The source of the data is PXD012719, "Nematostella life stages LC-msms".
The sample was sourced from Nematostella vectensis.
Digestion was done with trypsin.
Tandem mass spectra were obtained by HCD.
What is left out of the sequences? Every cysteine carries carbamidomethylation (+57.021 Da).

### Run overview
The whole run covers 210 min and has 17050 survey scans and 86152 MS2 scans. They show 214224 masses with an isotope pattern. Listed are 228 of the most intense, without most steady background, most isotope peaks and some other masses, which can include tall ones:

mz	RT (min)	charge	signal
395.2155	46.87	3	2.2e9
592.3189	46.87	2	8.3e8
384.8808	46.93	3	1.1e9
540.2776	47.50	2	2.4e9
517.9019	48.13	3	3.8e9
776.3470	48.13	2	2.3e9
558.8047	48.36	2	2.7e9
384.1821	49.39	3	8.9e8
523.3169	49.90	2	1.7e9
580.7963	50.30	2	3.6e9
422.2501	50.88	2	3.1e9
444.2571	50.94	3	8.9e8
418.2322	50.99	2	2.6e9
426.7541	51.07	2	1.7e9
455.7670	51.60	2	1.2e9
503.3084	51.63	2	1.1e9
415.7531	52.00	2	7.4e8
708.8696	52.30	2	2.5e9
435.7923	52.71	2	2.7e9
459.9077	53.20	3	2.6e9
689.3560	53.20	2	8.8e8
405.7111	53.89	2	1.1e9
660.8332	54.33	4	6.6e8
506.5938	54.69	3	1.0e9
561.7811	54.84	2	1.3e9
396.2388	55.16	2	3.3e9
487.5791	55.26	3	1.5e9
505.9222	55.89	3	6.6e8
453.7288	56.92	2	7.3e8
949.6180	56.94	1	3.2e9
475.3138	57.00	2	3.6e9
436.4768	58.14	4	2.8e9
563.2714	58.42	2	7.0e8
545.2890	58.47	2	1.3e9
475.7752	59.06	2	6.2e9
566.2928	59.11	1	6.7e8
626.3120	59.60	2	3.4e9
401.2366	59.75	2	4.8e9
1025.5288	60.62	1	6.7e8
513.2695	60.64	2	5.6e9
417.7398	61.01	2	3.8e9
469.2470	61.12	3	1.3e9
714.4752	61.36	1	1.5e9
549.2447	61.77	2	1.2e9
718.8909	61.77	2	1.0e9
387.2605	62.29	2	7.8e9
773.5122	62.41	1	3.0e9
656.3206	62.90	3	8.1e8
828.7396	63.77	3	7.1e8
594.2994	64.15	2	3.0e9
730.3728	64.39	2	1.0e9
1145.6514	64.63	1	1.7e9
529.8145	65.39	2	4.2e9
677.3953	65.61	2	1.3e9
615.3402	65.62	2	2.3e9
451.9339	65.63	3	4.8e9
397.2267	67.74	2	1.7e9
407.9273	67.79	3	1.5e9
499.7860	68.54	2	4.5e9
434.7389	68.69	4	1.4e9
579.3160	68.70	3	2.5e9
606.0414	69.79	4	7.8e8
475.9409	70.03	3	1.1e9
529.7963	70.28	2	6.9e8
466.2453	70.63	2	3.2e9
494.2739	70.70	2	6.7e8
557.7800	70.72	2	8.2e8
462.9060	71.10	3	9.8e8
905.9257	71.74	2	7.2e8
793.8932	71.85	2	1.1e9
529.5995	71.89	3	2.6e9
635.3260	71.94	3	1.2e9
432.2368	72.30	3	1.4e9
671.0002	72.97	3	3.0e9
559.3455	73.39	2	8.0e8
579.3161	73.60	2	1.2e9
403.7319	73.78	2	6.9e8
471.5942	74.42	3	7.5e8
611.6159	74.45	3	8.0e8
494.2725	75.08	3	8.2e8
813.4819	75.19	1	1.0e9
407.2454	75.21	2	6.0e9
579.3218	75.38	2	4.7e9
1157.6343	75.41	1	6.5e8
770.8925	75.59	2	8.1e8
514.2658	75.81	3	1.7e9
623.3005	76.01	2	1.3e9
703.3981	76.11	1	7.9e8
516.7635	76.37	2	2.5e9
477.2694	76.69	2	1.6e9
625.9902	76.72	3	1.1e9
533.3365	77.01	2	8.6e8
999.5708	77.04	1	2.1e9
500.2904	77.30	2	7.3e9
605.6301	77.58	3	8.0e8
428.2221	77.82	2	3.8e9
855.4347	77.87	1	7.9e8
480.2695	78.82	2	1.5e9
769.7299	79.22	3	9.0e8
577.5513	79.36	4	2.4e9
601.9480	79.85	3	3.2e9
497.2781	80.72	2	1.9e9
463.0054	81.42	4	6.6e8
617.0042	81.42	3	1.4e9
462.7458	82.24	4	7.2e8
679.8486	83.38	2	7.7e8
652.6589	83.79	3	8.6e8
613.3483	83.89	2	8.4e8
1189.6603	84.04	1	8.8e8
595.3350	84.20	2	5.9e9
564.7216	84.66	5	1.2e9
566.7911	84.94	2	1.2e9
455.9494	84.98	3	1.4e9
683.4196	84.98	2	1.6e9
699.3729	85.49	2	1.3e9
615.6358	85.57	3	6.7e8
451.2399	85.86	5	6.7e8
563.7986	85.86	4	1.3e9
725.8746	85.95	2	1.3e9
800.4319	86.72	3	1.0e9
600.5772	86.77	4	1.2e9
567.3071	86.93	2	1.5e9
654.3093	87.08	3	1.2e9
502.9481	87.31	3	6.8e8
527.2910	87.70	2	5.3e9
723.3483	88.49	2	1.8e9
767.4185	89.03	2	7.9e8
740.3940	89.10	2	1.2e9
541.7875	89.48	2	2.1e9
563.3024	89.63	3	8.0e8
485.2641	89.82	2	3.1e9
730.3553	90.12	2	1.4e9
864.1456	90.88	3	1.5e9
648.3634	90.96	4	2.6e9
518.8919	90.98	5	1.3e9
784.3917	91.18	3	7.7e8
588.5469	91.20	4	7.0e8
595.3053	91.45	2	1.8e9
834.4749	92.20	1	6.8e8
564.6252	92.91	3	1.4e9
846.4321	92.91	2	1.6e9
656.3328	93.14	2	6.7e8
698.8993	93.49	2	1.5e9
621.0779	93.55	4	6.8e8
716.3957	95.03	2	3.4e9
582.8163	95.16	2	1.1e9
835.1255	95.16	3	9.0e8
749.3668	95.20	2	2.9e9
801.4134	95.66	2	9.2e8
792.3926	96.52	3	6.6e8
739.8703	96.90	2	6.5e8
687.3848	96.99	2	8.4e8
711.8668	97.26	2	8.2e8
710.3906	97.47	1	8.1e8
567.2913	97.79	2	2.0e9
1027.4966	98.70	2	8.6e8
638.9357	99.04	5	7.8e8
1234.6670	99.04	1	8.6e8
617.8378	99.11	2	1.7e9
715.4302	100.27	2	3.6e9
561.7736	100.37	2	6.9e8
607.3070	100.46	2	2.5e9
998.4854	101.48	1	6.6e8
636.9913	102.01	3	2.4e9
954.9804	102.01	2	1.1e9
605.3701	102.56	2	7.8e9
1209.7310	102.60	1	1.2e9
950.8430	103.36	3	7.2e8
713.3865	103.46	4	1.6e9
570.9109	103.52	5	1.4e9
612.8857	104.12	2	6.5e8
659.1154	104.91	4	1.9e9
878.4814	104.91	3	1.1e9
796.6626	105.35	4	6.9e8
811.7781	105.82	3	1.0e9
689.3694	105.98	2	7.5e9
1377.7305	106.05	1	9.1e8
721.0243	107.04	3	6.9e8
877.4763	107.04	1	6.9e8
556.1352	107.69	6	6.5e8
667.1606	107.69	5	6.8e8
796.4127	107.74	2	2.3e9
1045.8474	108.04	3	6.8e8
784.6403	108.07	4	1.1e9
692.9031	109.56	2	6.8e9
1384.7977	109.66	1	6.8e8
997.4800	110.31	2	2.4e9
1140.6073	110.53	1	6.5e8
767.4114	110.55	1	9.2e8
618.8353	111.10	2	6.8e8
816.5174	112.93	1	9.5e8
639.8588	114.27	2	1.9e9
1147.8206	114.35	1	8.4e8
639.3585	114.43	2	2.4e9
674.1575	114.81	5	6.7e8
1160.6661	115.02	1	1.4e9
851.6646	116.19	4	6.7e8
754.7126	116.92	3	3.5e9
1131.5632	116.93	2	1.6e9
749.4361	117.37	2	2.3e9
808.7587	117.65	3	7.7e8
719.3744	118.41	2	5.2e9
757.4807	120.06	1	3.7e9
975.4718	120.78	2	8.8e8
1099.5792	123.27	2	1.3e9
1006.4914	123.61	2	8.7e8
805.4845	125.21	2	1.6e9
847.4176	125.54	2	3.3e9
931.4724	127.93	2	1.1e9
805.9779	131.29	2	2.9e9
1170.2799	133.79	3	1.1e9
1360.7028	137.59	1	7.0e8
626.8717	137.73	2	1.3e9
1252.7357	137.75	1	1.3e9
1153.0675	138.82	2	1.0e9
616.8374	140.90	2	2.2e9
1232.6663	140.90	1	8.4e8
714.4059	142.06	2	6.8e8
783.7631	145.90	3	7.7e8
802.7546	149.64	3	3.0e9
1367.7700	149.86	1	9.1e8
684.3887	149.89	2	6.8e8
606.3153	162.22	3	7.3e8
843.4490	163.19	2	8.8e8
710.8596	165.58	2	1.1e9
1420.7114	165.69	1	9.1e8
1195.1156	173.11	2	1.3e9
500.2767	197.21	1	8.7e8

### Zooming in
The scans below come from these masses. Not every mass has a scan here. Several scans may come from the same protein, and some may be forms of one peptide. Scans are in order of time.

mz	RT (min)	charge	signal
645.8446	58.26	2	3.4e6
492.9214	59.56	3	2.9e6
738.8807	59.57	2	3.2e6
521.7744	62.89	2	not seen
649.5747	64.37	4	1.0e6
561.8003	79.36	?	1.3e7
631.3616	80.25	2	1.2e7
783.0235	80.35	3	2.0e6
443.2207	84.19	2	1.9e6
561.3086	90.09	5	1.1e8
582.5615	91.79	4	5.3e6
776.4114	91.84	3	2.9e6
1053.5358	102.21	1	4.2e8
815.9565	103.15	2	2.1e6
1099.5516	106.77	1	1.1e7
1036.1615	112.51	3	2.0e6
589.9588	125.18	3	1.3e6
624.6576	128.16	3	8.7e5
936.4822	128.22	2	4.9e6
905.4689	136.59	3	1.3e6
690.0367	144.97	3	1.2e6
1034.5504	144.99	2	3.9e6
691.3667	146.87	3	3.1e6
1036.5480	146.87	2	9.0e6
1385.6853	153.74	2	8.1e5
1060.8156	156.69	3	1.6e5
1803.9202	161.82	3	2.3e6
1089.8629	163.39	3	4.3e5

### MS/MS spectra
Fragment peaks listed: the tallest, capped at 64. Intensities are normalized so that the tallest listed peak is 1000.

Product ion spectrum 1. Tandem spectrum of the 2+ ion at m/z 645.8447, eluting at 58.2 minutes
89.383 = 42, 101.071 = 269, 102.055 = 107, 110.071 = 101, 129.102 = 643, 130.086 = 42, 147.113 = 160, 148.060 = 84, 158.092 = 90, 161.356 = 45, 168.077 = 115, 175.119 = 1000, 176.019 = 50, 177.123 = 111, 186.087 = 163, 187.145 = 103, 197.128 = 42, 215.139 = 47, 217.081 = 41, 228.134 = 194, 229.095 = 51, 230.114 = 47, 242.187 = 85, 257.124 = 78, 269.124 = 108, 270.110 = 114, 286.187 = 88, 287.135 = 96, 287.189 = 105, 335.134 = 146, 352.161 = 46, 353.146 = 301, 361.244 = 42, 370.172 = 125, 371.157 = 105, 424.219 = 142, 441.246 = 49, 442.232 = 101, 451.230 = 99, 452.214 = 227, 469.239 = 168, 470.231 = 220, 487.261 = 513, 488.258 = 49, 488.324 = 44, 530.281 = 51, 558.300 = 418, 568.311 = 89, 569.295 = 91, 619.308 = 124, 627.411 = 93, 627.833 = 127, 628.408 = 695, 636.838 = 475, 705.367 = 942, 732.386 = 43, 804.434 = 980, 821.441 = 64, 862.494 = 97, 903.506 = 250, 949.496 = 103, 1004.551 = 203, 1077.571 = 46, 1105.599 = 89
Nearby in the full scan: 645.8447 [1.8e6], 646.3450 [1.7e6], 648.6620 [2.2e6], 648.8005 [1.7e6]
Best candidate: QGTTVVFAPSQR, probability 99%
Source protein: DNA polymerase alpha subunit B (NEMVEDRAFT_v1g166478, A7S4W9)
Identified fragments: 175.12 (y1); 487.26 (y4); 558.30 (y5); 705.37 (y6); 903.51 (y8); 1004.55 (y9); 1105.60 (y10); 186.09 (b2); 287.14 (b3); 168.08 (b2-H2O); 269.12 (b3-H2O); 270.11 (b3-NH3); 370.17 (b4-H2O); 371.16 (b4-NH3); 469.24 (b5-H2O); 568.31 (b6-H2O); 569.30 (b6-NH3); 101.07 (a1); 158.09 (a2); 636.84 (prec-H2O++)

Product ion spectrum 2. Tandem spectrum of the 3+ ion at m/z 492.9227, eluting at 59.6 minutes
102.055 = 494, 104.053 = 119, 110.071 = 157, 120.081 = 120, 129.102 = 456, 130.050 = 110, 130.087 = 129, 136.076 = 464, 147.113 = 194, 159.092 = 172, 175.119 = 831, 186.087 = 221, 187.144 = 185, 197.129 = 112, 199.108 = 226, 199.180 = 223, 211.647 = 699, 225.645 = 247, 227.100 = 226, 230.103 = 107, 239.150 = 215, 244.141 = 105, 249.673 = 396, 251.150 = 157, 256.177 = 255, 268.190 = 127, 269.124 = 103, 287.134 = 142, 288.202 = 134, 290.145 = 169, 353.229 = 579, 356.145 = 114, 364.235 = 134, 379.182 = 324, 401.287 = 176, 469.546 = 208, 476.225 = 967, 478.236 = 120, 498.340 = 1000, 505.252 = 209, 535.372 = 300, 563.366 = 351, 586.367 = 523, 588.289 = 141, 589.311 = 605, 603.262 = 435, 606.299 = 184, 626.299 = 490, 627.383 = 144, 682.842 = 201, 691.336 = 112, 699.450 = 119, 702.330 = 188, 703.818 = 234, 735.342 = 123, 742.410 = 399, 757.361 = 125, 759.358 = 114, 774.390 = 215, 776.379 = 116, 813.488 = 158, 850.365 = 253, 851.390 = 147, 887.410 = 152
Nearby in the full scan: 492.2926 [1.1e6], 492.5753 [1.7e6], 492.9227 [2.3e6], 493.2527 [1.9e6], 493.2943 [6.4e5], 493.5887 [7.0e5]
Best candidate: SRFNTEDEPLLR, probability 90%
Source protein: Uncharacterized protein (NEMVEDRAFT_v1g242355, A7S2C0)
Identified fragments: 175.12 (y1); 288.20 (y2); 401.29 (y3); 498.34 (y4); 249.67 (y4++); 627.38 (y5); 742.41 (y6); 244.14 (b2); 505.25 (b4); 606.30 (b5); 735.34 (b6); 850.37 (b7); 478.24 (y8-NH3++); 588.29 (b5-H2O); 102.06 (Imm-E); 120.08 (Imm-F)

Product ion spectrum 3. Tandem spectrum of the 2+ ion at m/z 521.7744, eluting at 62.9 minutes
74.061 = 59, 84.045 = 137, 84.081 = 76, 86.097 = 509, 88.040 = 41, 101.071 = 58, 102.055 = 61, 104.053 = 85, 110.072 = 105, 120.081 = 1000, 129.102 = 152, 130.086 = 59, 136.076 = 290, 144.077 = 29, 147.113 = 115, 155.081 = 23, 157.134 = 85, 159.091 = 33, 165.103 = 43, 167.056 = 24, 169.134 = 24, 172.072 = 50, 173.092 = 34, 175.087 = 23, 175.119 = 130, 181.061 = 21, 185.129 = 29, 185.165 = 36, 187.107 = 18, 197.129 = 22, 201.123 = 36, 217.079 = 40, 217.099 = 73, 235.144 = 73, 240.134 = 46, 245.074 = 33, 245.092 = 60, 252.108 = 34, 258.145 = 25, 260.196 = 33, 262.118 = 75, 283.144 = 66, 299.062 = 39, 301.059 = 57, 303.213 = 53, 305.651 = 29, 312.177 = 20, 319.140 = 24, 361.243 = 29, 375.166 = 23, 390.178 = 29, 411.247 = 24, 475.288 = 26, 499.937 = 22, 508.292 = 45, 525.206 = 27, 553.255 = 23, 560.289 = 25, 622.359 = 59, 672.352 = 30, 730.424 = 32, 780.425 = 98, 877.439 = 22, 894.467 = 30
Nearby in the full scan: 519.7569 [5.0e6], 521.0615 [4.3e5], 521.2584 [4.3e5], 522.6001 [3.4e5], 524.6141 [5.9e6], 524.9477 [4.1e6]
Best candidate: FNGTFNTLK selected as M+1, probability 99%
Source protein: Adenosylhomocysteinase (NEMVEDRAFT_v1g192745, A7SRK8)
Identified fragments: 147.11 (y1); 260.20 (y2); 361.24 (y3); 475.29 (y4); 622.36 (y5); 780.43 (y7); 894.47 (y8); 262.12 (b2); 319.14 (b3); 129.10 (y1-H2O); 130.09 (y1-NH3); 877.44 (y8-NH3); 245.09 (b2-NH3); 144.08 (internal NG-CO); 172.07 (internal NG); 74.06 (Imm-T); 84.08 (Imm-K-NH3); 86.10 (Imm-L/I); 120.08 (Imm-F)

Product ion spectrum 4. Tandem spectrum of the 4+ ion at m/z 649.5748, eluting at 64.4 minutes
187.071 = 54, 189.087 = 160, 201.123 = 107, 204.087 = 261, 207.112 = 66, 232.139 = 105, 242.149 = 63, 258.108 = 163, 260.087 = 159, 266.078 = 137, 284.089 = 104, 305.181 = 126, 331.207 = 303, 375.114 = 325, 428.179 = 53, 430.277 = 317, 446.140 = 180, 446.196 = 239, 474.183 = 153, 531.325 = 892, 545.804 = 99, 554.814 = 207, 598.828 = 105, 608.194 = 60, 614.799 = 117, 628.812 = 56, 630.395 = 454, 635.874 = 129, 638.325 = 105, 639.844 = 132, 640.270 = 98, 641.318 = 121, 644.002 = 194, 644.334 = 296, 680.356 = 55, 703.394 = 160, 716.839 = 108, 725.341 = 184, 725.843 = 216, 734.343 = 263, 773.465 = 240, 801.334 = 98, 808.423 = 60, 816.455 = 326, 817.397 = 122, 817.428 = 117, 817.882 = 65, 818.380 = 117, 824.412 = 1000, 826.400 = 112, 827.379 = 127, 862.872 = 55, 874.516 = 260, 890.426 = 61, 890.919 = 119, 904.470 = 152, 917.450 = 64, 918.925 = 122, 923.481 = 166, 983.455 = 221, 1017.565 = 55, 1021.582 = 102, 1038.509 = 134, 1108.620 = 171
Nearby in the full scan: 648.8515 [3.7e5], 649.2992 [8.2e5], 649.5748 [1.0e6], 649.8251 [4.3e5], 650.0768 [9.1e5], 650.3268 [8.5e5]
Best candidate: IQHGIEEYAHTTSPSQGEVTVVGR, probability 90%
Source protein: DNA polymerase alpha subunit B (NEMVEDRAFT_v1g166478, A7S4W9)
Identified fragments: 232.14 (y2); 331.21 (y3); 430.28 (y4); 531.33 (y5); 630.40 (y6); 816.46 (y8); 242.15 (b2); 734.34 (b13++); 826.40 (b15++); 890.43 (b16++); 918.93 (b17++); 983.46 (b18++); 725.34 (b13-H2O++); 725.84 (b13-NH3++); 817.40 (b15-H2O++); 817.88 (b15-NH3++); 818.38 (b15-NH3++ isotope)

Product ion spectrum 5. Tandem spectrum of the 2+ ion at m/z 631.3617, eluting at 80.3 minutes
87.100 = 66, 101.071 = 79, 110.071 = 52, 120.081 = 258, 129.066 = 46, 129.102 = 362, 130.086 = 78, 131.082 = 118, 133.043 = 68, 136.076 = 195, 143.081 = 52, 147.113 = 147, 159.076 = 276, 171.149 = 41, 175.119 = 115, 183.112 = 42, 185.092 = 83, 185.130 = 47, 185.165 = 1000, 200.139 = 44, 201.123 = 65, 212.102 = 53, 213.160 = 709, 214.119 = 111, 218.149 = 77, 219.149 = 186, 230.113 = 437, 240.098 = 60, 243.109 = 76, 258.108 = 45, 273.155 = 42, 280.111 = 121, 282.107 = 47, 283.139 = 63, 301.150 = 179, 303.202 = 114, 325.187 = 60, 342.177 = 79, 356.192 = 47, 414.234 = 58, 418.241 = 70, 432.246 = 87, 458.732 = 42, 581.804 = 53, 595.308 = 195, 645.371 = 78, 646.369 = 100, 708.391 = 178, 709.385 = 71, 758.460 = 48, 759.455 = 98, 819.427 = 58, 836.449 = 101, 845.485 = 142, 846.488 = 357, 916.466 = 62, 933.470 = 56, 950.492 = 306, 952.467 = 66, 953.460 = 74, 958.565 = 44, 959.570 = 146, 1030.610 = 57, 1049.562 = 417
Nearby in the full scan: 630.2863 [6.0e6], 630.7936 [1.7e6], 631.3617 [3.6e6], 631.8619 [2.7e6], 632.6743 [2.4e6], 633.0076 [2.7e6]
Best candidate: LVVNQLYEGVK, probability 99%
Source protein: DNA polymerase alpha subunit B (NEMVEDRAFT_v1g166478, A7S4W9)
Identified fragments: 147.11 (y1); 303.20 (y3); 432.25 (y4); 595.31 (y5); 708.39 (y6); 836.45 (y7); 950.49 (y8); 1049.56 (y9); 213.16 (b2); 129.10 (y1-H2O); 130.09 (y1-NH3); 414.23 (y4-H2O); 819.43 (y7-NH3); 933.47 (y8-NH3); 185.17 (a2); 214.12 (internal VN); 243.11 (internal NQ); 342.18 (internal VNQ); 356.19 (internal NQL); 101.07 (Imm-Q); 136.08 (Imm-Y)

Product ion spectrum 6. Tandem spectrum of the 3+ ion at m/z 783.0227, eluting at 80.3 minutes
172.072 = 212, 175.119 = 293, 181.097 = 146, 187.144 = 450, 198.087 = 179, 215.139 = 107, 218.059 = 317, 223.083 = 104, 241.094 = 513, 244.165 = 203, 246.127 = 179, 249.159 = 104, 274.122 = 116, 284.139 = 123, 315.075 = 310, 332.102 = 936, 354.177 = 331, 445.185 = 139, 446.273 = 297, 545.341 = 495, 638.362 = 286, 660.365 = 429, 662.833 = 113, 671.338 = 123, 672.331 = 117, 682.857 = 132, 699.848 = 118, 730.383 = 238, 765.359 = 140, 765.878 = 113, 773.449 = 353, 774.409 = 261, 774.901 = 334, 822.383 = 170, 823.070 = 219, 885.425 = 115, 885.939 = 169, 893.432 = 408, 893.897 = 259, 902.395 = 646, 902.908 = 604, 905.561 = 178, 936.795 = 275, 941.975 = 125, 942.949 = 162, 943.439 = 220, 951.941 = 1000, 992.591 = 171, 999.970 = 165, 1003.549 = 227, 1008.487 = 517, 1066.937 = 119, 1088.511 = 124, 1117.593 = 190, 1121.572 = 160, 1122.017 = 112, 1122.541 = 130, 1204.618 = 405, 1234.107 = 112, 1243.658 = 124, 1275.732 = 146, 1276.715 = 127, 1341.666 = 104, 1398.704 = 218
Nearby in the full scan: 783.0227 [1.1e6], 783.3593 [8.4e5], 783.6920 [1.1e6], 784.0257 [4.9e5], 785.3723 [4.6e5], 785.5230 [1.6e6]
Best candidate: NGCIVCNMGHSNTEIDVASLR, probability 99%
Source protein: Adenosylhomocysteinase (NEMVEDRAFT_v1g192745, A7SRK8)
Identified fragments: 175.12 (y1); 446.27 (y4); 545.34 (y5); 660.37 (y6); 773.45 (y7); 1003.55 (y9); 1117.59 (y10); 1204.62 (y11); 1341.67 (y12); 671.34 (y12++); 1398.70 (y13); 699.85 (y13++); 765.36 (y14++); 822.38 (y15++); 902.40 (y16++); 951.94 (y17++); 1008.49 (y18++); 1088.51 (y19++); 172.07 (b2); 332.10 (b3); 445.19 (b4); 662.83 (y12-NH3++); 893.90 (y16-NH3++); 942.95 (y17-H2O++); 943.44 (y17-NH3++); 999.97 (y18-NH3++); 315.08 (b3-NH3); 218.06 (internal GC); 246.13 (internal CI-CO); 274.12 (internal CI)

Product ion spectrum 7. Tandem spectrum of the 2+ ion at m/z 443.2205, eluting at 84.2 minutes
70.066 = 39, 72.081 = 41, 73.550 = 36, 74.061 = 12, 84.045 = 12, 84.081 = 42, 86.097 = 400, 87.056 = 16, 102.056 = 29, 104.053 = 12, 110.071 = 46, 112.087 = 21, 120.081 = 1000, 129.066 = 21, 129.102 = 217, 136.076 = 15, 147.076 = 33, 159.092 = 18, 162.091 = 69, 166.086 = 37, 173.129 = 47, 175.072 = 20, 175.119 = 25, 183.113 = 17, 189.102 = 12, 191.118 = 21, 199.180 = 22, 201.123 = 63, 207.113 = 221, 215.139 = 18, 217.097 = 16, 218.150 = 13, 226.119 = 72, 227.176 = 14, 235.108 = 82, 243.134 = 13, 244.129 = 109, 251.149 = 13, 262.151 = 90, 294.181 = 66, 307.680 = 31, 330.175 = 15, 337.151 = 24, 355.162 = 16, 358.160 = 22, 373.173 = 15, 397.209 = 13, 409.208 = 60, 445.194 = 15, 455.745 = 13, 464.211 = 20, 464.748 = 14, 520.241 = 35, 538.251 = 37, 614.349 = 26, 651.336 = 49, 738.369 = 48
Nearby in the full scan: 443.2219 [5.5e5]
Best candidate: FSLEDKF, probability 99%
Source protein: Uncharacterized protein (NEMVEDRAFT_v1g242355, A7S2C0)
Identified fragments: 166.09 (y1); 294.18 (y2); 409.21 (y3); 538.25 (y4); 651.34 (y5); 738.37 (y6); 235.11 (b2); 520.24 (y4-H2O); 217.10 (b2-H2O); 207.11 (a2); 173.13 (internal SL-CO); 183.11 (internal SL-H2O); 201.12 (internal SL); 215.14 (internal LE-CO); 243.13 (internal LE); 244.13 (internal DK); 355.16 (internal EDK-H2O); 358.16 (internal LED); 373.17 (internal EDK); 445.19 (internal SLED); 84.05 (Imm-E-H2O); 84.08 (Imm-K-NH3); 86.10 (Imm-L/I); 102.06 (Imm-E); 120.08 (Imm-F)

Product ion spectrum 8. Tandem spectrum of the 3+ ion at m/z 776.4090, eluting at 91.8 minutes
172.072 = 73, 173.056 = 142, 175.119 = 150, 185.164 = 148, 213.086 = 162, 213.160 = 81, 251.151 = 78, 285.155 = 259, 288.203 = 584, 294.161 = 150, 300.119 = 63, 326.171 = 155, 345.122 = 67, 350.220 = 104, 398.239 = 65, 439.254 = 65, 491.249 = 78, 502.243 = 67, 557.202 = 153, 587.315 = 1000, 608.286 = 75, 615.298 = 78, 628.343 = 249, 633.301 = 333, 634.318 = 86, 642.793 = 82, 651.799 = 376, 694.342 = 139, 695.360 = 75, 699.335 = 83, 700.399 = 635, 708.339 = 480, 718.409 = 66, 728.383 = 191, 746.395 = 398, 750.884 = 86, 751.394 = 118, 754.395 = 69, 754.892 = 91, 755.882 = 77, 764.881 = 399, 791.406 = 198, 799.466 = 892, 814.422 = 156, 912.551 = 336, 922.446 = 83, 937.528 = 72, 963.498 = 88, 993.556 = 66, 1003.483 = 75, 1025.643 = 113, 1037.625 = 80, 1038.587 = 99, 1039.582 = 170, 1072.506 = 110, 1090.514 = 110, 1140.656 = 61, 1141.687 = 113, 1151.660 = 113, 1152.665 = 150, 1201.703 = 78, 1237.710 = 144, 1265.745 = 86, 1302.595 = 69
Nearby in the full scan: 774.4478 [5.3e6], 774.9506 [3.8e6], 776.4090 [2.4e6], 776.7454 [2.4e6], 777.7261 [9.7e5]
Best candidate: LSHHGTLPCSPDLLVLPSDLR, probability 99%
Source protein: DNA polymerase alpha subunit B (NEMVEDRAFT_v1g166478, A7S4W9)
Identified fragments: 175.12 (y1); 288.20 (y2); 587.32 (y5); 294.16 (y5++); 700.40 (y6); 799.47 (y7); 912.55 (y8); 1025.64 (y9); 1140.66 (y10); 1237.71 (y11); 746.40 (b7); 1003.48 (b9); 502.24 (b9++); 1090.51 (b10); 1302.60 (b12); 651.80 (b12++); 708.34 (b13++); 764.88 (b14++); 814.42 (b15++); 285.16 (y5-H2O++); 615.30 (b6-H2O); 728.38 (b7-H2O); 1072.51 (b10-H2O); 642.79 (b12-H2O++); 699.34 (b13-H2O++); 755.88 (b14-H2O++); 185.16 (internal LV-CO); 213.09 (internal PD); 213.16 (internal LV); 300.12 (internal SPD); 326.17 (internal PDL); 345.12 (internal PCS); 439.25 (internal PDLL); 557.20 (internal PCSPD)

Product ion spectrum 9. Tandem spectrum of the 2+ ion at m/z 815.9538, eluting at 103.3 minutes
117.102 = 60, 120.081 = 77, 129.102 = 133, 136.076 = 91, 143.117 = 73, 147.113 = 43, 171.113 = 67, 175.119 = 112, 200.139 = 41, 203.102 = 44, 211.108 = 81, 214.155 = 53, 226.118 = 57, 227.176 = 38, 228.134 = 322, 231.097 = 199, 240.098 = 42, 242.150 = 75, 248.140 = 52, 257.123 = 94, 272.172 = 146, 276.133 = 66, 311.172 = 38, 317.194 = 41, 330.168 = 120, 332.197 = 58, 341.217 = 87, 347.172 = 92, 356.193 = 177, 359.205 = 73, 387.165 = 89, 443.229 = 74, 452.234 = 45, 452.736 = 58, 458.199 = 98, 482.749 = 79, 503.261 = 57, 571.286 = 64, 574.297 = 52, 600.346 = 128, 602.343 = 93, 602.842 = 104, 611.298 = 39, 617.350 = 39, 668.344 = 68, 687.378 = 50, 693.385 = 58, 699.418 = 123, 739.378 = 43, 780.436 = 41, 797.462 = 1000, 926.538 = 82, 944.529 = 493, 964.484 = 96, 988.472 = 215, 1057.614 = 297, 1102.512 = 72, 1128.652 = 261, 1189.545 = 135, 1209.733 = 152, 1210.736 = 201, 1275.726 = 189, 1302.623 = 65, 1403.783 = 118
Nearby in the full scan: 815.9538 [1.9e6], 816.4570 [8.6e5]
Best candidate: VQQFALFPGQVVAAR, probability 99%
Source protein: DNA polymerase alpha subunit B (NEMVEDRAFT_v1g166478, A7S4W9)
Identified fragments: 175.12 (y1); 317.19 (y3); 797.46 (y8); 944.53 (y9); 1057.61 (y10); 1128.65 (y11); 1275.73 (y12); 1403.78 (y13); 228.13 (b2); 356.19 (b3); 503.26 (b4); 574.30 (b5); 687.38 (b6); 780.44 (y8-NH3); 211.11 (b2-NH3); 200.14 (a2); 143.12 (internal VA-CO); 171.11 (internal VA); 242.15 (internal VAA); 248.14 (internal QF-CO); 257.12 (internal QQ); 276.13 (internal QF); 332.20 (internal FAL); 341.22 (internal VVAA); 347.17 (internal QFA); 120.08 (Imm-F)

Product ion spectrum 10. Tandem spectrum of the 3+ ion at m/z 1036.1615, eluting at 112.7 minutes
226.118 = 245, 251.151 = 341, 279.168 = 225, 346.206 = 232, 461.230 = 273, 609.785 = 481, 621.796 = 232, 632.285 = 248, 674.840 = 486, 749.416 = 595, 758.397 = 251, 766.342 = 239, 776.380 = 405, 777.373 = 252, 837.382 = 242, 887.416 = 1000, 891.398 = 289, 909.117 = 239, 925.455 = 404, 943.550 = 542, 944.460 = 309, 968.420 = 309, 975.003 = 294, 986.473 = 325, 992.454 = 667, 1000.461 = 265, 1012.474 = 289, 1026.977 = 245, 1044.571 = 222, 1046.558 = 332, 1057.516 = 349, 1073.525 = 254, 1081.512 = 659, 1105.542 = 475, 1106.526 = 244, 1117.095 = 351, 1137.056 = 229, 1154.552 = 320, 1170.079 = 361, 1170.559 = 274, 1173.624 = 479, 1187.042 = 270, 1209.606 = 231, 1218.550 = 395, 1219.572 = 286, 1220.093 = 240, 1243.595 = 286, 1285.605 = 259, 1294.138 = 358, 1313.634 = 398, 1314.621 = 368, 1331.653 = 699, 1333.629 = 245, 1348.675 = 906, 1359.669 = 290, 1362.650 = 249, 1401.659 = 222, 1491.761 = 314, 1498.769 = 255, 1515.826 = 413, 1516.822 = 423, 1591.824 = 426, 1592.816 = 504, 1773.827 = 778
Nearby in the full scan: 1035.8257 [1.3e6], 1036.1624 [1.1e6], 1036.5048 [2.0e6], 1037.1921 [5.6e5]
Best candidate: KMDEYVAMLHLPTFDAHLTDLSDDQAK selected as M+2, probability 99%
Source protein: Adenosylhomocysteinase (NEMVEDRAFT_v1g192745, A7SRK8)
Identified fragments: 346.21 (y3); 461.23 (y4); 776.38 (y7); 891.40 (y8); 992.45 (y9); 1105.54 (y10); 621.80 (y11++); 1313.63 (y12); 1773.83 (y16); 887.42 (y16++); 1012.47 (y18++); 1170.08 (y21++); 766.34 (b6); 837.38 (b7); 968.42 (b8); 1081.51 (b9); 1218.55 (b10); 609.79 (b10++); 1331.65 (b11); 1000.46 (b17++); 1314.62 (b11-NH3)

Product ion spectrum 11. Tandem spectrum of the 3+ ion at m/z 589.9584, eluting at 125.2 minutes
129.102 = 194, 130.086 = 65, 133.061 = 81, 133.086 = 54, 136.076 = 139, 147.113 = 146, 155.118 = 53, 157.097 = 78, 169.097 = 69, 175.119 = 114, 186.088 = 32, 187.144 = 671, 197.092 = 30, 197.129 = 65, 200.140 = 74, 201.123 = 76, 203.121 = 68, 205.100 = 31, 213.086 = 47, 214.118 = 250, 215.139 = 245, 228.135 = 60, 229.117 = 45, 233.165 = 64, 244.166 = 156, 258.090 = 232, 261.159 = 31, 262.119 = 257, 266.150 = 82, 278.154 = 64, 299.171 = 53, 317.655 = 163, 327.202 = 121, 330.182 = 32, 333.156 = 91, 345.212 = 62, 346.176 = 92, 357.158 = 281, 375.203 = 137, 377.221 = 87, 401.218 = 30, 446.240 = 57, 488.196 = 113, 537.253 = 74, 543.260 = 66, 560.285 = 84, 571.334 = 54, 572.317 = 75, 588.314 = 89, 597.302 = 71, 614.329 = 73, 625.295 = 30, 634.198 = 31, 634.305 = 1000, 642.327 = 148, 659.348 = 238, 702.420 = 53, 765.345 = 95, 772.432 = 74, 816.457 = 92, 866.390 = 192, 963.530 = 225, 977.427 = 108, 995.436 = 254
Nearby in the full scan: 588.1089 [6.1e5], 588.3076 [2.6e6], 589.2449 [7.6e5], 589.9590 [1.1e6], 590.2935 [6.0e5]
Best candidate: VNLFNAIETMPCVMK selected as M+1, probability 99%
Source protein: Uncharacterized protein (NEMVEDRAFT_v1g242355, A7S2C0)
Identified fragments: 147.11 (y1); 278.15 (y2); 377.22 (y3); 537.25 (y4); 634.31 (y5); 317.66 (y5++); 765.35 (y6); 866.39 (y7); 995.44 (y8); 214.12 (b2); 327.20 (b3); 588.31 (b5); 659.35 (b6); 772.43 (b7); 129.10 (y1-H2O); 130.09 (y1-NH3); 977.43 (y8-H2O); 197.09 (b2-NH3); 642.33 (b6-NH3); 299.17 (internal NAI); 333.16 (internal FNA); 357.16 (internal PCV); 375.20 (internal NLF); 446.24 (internal LFNA); 488.20 (internal MPCV)

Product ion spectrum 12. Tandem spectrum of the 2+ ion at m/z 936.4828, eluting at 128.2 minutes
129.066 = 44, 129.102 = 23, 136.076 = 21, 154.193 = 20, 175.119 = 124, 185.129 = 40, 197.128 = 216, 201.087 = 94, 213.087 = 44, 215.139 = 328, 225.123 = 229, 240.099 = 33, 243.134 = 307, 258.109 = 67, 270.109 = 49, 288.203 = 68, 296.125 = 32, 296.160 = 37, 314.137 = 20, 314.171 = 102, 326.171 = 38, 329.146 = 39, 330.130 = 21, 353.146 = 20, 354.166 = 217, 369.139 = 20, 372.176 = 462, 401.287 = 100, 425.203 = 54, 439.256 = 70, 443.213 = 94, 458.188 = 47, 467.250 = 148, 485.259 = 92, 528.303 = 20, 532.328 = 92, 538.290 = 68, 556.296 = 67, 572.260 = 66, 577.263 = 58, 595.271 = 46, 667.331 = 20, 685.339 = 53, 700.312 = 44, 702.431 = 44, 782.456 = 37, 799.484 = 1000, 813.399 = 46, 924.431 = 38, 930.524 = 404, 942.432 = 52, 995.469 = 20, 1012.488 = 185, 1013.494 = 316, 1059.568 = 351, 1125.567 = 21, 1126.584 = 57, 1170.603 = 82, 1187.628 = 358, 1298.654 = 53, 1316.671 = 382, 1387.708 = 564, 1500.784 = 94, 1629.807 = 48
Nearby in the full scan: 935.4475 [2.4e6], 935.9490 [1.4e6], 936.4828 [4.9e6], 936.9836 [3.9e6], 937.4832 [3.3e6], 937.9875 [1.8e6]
Best candidate: EIEIAEQEMPGLMLLR, probability 99%
Source protein: Adenosylhomocysteinase (NEMVEDRAFT_v1g192745, A7SRK8)
Identified fragments: 175.12 (y1); 288.20 (y2); 401.29 (y3); 532.33 (y4); 702.43 (y6); 799.48 (y7); 930.52 (y8); 1059.57 (y9); 1187.63 (y10); 1316.67 (y11); 1387.71 (y12); 1500.78 (y13); 243.13 (b2); 372.18 (b3); 485.26 (b4); 556.30 (b5); 685.34 (b6); 813.40 (b7); 942.43 (b8); 782.46 (y7-NH3); 1170.60 (y10-NH3); 1298.65 (y11-H2O); 225.12 (b2-H2O); 354.17 (b3-H2O); 467.25 (b4-H2O); 538.29 (b5-H2O); 667.33 (b6-H2O); 924.43 (b8-H2O); 215.14 (a2); 528.30 (a5); 185.13 (internal IA); 201.09 (internal AE); 240.10 (internal EQ-H2O); 258.11 (internal EQ); 296.16 (internal EIA-H2O); 314.17 (internal EIA); 329.15 (internal AEQ); 443.21 (internal EIAE); 458.19 (internal AEQE)

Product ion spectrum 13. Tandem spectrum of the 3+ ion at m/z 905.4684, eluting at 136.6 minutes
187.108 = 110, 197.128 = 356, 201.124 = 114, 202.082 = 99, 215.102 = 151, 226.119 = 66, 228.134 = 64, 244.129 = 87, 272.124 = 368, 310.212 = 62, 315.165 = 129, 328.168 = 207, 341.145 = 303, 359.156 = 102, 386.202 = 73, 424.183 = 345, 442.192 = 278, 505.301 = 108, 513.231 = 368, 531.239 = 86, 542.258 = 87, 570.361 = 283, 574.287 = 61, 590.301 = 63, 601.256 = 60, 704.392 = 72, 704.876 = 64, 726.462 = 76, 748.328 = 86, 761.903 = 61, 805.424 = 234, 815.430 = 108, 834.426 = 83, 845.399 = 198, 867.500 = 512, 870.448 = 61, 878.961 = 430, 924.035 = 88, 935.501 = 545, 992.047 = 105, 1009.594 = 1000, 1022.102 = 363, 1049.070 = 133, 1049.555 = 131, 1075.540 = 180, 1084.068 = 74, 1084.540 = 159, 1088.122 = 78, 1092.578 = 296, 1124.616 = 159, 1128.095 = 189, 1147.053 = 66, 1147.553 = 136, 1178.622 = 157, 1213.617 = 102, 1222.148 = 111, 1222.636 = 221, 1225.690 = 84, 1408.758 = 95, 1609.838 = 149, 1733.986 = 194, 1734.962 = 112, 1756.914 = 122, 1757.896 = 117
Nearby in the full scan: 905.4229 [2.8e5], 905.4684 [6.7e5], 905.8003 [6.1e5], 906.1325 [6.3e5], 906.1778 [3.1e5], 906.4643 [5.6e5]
Best candidate: no reliable match

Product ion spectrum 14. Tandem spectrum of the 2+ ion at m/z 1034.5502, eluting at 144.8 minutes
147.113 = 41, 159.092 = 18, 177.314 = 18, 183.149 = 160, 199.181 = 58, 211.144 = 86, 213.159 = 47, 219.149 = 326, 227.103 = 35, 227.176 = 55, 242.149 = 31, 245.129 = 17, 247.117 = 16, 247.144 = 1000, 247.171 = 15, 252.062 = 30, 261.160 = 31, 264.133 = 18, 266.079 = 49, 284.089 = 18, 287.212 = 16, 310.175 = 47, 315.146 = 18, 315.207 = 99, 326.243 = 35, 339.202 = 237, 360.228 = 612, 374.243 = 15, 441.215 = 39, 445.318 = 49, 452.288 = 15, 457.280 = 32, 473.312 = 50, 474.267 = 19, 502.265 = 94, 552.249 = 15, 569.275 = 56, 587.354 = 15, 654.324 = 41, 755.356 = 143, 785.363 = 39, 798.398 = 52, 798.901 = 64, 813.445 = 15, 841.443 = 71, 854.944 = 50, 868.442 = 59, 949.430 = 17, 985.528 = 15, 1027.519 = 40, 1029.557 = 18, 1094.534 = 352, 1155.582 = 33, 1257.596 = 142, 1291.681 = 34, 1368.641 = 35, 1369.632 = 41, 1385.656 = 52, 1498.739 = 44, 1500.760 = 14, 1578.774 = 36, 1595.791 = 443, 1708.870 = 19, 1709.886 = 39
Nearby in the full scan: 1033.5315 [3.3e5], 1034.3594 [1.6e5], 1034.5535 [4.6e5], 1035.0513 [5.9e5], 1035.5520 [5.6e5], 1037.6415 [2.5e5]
Best candidate: FVILPIQYPEIWQMYK, probability 99%
Source protein: a variant or close relative of Uncharacterized protein (NEMVEDRAFT_v1g242355, A7S2C0)
Identified fragments: 147.11 (y1); 310.18 (y2); 441.22 (y3); 569.28 (y4); 755.36 (y5); 868.44 (y6); 1094.53 (y8); 1257.60 (y9); 1385.66 (y10); 1498.74 (y11); 1595.79 (y12); 798.40 (y12++); 1708.87 (y13); 854.94 (y13++); 247.14 (b2); 360.23 (b3); 473.31 (b4); 552.25 (y4-NH3); 1578.77 (y12-NH3); 219.15 (a2); 445.32 (a4); 183.15 (internal LP-CO); 199.18 (internal IL-CO); 211.14 (internal LP); 213.16 (internal VI); 227.10 (internal PE); 227.18 (internal IL); 242.15 (internal IQ); 315.15 (internal WQ); 326.24 (internal VIL); 339.20 (internal PIQ); 452.29 (internal LPIQ); 502.27 (internal PIQY); 654.32 (internal PEIWQ); 785.36 (internal PEIWQM); 159.09 (Imm-W); 798.90 (y12++ isotope); 1709.89 (y13 isotope)

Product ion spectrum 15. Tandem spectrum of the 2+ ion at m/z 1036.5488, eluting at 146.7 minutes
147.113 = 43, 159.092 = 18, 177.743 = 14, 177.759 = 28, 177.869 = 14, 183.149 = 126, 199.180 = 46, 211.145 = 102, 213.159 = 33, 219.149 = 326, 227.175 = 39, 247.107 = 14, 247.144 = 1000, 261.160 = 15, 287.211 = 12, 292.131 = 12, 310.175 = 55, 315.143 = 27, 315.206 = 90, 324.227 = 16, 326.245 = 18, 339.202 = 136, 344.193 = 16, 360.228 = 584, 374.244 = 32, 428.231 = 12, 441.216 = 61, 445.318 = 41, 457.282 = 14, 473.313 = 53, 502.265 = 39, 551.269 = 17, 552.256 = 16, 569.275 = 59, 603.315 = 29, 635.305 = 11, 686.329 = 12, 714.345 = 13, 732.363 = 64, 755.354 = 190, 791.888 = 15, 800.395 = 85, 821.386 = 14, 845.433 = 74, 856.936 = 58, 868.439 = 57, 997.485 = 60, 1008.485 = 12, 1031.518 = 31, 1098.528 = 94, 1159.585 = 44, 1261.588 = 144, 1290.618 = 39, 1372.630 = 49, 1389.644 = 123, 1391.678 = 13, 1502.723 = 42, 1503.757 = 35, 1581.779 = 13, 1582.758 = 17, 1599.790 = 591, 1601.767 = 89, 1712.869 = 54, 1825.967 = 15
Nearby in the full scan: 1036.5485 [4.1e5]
Best candidate: FVILPIQYTEIWQMYK, probability 99%
Source protein: Uncharacterized protein (NEMVEDRAFT_v1g242355, A7S2C0)
Identified fragments: 147.11 (y1); 310.18 (y2); 441.22 (y3); 569.28 (y4); 755.35 (y5); 868.44 (y6); 997.49 (y7); 1098.53 (y8); 1261.59 (y9); 1389.64 (y10); 1502.72 (y11); 1599.79 (y12); 800.40 (y12++); 1712.87 (y13); 856.94 (y13++); 1825.97 (y14); 247.14 (b2); 360.23 (b3); 473.31 (b4); 552.26 (y4-NH3); 1372.63 (y10-NH3); 686.33 (y10-H2O++); 1581.78 (y12-H2O); 1582.76 (y12-NH3); 791.89 (y12-NH3++); 219.15 (a2); 445.32 (a4); 183.15 (internal LP-CO); 199.18 (internal IL-CO); 211.15 (internal LP); 213.16 (internal VI); 227.18 (internal IL); 292.13 (internal QY); 315.14 (internal WQ); 324.23 (internal ILP); 326.25 (internal VIL); 339.20 (internal PIQ); 428.23 (internal IWQ); 502.27 (internal PIQY); 603.32 (internal PIQYT); 159.09 (Imm-W)

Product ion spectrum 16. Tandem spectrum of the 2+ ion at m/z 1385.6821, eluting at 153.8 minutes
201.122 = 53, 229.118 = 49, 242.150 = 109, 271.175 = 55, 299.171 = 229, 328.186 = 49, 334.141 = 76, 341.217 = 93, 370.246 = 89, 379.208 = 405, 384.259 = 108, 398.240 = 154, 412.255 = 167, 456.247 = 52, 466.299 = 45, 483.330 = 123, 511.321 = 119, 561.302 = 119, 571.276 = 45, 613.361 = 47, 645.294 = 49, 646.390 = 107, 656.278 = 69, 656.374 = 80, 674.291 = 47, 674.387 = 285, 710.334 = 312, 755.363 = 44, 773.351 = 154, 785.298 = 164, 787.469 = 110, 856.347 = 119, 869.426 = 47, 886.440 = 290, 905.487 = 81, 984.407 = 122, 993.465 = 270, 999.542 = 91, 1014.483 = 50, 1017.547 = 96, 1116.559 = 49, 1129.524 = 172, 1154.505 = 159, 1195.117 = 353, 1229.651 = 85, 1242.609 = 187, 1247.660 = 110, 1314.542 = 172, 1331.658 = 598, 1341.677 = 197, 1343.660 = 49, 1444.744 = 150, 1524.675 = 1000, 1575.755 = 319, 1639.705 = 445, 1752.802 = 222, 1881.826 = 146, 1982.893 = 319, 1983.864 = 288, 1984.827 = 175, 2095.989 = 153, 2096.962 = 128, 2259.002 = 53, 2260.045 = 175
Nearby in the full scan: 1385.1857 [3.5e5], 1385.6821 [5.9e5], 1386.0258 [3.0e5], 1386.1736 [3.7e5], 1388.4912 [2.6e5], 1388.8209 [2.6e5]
Best candidate: GLGAIVYITEIDPICGLQACMDGFR selected as M+1, probability 99%
Source protein: Adenosylhomocysteinase (NEMVEDRAFT_v1g192745, A7SRK8)
Identified fragments: 379.21 (y3); 785.30 (y6); 856.35 (y7); 984.41 (y8); 1154.51 (y10); 1314.54 (y11); 1524.68 (y13); 1639.71 (y14); 1752.80 (y15); 1881.83 (y16); 1982.89 (y17); 2095.99 (y18); 2259.00 (y19); 299.17 (b4); 412.26 (b5); 511.32 (b6); 674.39 (b7); 787.47 (b8); 1017.55 (b10); 656.37 (b7-H2O); 999.54 (b10-H2O); 271.18 (a4); 384.26 (a5); 483.33 (a6); 646.39 (a7); 201.12 (internal ID-CO); 229.12 (internal ID); 242.15 (internal LQ); 341.22 (internal GAIV)

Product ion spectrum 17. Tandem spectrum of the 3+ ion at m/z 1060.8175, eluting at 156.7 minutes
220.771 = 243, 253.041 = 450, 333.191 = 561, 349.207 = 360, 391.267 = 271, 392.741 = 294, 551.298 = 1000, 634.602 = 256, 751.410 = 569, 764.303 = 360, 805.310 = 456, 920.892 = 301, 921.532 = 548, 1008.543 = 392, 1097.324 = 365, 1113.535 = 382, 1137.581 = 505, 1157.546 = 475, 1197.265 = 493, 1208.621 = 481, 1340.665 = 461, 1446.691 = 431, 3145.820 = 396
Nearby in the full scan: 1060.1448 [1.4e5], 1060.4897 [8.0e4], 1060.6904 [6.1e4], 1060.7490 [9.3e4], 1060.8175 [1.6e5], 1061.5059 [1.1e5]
Best candidate: WCACNIYSTQNEVAAAMAESGLSIFAWK selected as M+2, probability 70%; else WCACNIYSTQN(+0.98)EVAAAMAESGLSIFAWK selected as M+1, probability 15%
A deamidated peptide is hard to tell from a heavier isotope of the unmodified one.
Source protein: Adenosylhomocysteinase (NEMVEDRAFT_v1g192745, A7SRK8)
Identified fragments, taking the likeliest candidate: 333.19 (y2); 551.30 (y4); 751.41 (y6); 921.53 (y8); 1008.54 (y9); 1137.58 (y10); 1208.62 (y11); 805.31 (b6)

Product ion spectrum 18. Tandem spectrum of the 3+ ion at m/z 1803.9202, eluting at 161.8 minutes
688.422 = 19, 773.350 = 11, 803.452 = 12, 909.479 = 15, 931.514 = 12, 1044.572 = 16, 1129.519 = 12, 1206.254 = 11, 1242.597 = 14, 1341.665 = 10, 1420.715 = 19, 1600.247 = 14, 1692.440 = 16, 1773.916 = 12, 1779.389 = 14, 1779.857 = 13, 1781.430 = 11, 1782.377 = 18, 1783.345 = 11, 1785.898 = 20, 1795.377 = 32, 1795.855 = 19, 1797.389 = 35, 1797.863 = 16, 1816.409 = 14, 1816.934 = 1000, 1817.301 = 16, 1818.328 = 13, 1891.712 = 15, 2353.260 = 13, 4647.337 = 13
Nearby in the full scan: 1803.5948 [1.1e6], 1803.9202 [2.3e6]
Best candidate: no confident match

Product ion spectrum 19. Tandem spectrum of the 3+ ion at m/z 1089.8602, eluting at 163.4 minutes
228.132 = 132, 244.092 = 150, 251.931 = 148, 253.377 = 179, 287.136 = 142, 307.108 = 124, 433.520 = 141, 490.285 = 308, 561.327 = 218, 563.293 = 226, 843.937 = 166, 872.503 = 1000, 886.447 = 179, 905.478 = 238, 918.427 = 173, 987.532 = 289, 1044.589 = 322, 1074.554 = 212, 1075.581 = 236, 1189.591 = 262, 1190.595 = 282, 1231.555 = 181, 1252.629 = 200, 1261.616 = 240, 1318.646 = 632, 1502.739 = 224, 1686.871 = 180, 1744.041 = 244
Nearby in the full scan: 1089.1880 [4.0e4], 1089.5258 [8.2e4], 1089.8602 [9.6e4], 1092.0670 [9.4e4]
Best candidate: LNASQLCEEWVAFSQALEDSDPTLATLEK selected as M+2, probability 90%
Source protein: DNA polymerase alpha subunit B (NEMVEDRAFT_v1g166478, A7S4W9)
Identified fragments: 490.29 (y4); 561.33 (y5); 872.50 (y8); 987.53 (y9); 1074.55 (y10); 1189.59 (y11); 1318.65 (y12); 1502.74 (y14); 228.13 (b2); 1231.56 (b10); 287.14 (internal ASQ); 1190.60 (y11 isotope)

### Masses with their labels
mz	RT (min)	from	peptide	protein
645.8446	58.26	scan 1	QGTTVVFAPSQR	DNA polymerase alpha subunit B (A7S4W9)
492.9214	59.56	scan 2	SRFNTEDEPLLR	Uncharacterized protein (A7S2C0)
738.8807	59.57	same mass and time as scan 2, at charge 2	SRFNTEDEPLLR	Uncharacterized protein (A7S2C0)
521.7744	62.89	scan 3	FNGTFNTLK selected as M+1	Adenosylhomocysteinase (A7SRK8)
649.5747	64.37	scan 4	IQHGIEEYAHTTSPSQGEVTVVGR	DNA polymerase alpha subunit B (A7S4W9)
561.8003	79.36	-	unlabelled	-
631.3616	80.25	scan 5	LVVNQLYEGVK	DNA polymerase alpha subunit B (A7S4W9)
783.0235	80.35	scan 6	NGCIVCNMGHSNTEIDVASLR	Adenosylhomocysteinase (A7SRK8)
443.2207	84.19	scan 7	FSLEDKF	Uncharacterized protein (A7S2C0)
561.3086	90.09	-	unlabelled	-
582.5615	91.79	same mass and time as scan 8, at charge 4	LSHHGTLPCSPDLLVLPSDLR	DNA polymerase alpha subunit B (A7S4W9)
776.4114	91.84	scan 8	LSHHGTLPCSPDLLVLPSDLR	DNA polymerase alpha subunit B (A7S4W9)
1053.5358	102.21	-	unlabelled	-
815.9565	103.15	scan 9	VQQFALFPGQVVAAR	DNA polymerase alpha subunit B (A7S4W9)
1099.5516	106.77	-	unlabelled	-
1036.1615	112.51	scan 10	KMDEYVAMLHLPTFDAHLTDLSDDQAK selected as M+2	Adenosylhomocysteinase (A7SRK8)
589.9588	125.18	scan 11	VNLFNAIETMPCVMK selected as M+1	Uncharacterized protein (A7S2C0)
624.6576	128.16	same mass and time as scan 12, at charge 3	EIEIAEQEMPGLMLLR	Adenosylhomocysteinase (A7SRK8)
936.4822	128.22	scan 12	EIEIAEQEMPGLMLLR	Adenosylhomocysteinase (A7SRK8)
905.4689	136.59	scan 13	unlabelled	-
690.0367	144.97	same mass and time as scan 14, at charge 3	FVILPIQYPEIWQMYK	a variant or close relative of Uncharacterized protein (A7S2C0)
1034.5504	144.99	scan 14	FVILPIQYPEIWQMYK	a variant or close relative of Uncharacterized protein (A7S2C0)
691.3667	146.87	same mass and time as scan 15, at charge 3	FVILPIQYTEIWQMYK	Uncharacterized protein (A7S2C0)
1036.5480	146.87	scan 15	FVILPIQYTEIWQMYK	Uncharacterized protein (A7S2C0)
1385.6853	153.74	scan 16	GLGAIVYITEIDPICGLQACMDGFR selected as M+1	Adenosylhomocysteinase (A7SRK8)
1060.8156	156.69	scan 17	WCACNIYSTQNEVAAAMAESGLSIFAWK selected as M+2 (uncertain)	Adenosylhomocysteinase (A7SRK8)
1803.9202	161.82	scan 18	unlabelled	-
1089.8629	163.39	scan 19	LNASQLCEEWVAFSQALEDSDPTLATLEK selected as M+2	DNA polymerase alpha subunit B (A7S4W9)

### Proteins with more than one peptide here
- Scans 1, 4, 5, 8, 9 and 19: 6 peptides of DNA polymerase alpha subunit B (NEMVEDRAFT_v1g166478, A7S4W9). These scans cover residues 36-64, 235-258, 293-307, 316-326, 423-434 and 531-551 of its 607 residues.
- Scans 2, 7, 11, 14 and 15: 5 peptides of Uncharacterized protein (NEMVEDRAFT_v1g242355, A7S2C0) or of its close relatives.
- Scans 3, 6, 10, 12, 16 and 17: 6 peptides of Adenosylhomocysteinase (NEMVEDRAFT_v1g192745, A7SRK8). These scans cover residues 68-83, 123-150, 190-198, 281-305, 339-359 and 436-462 of its 479 residues.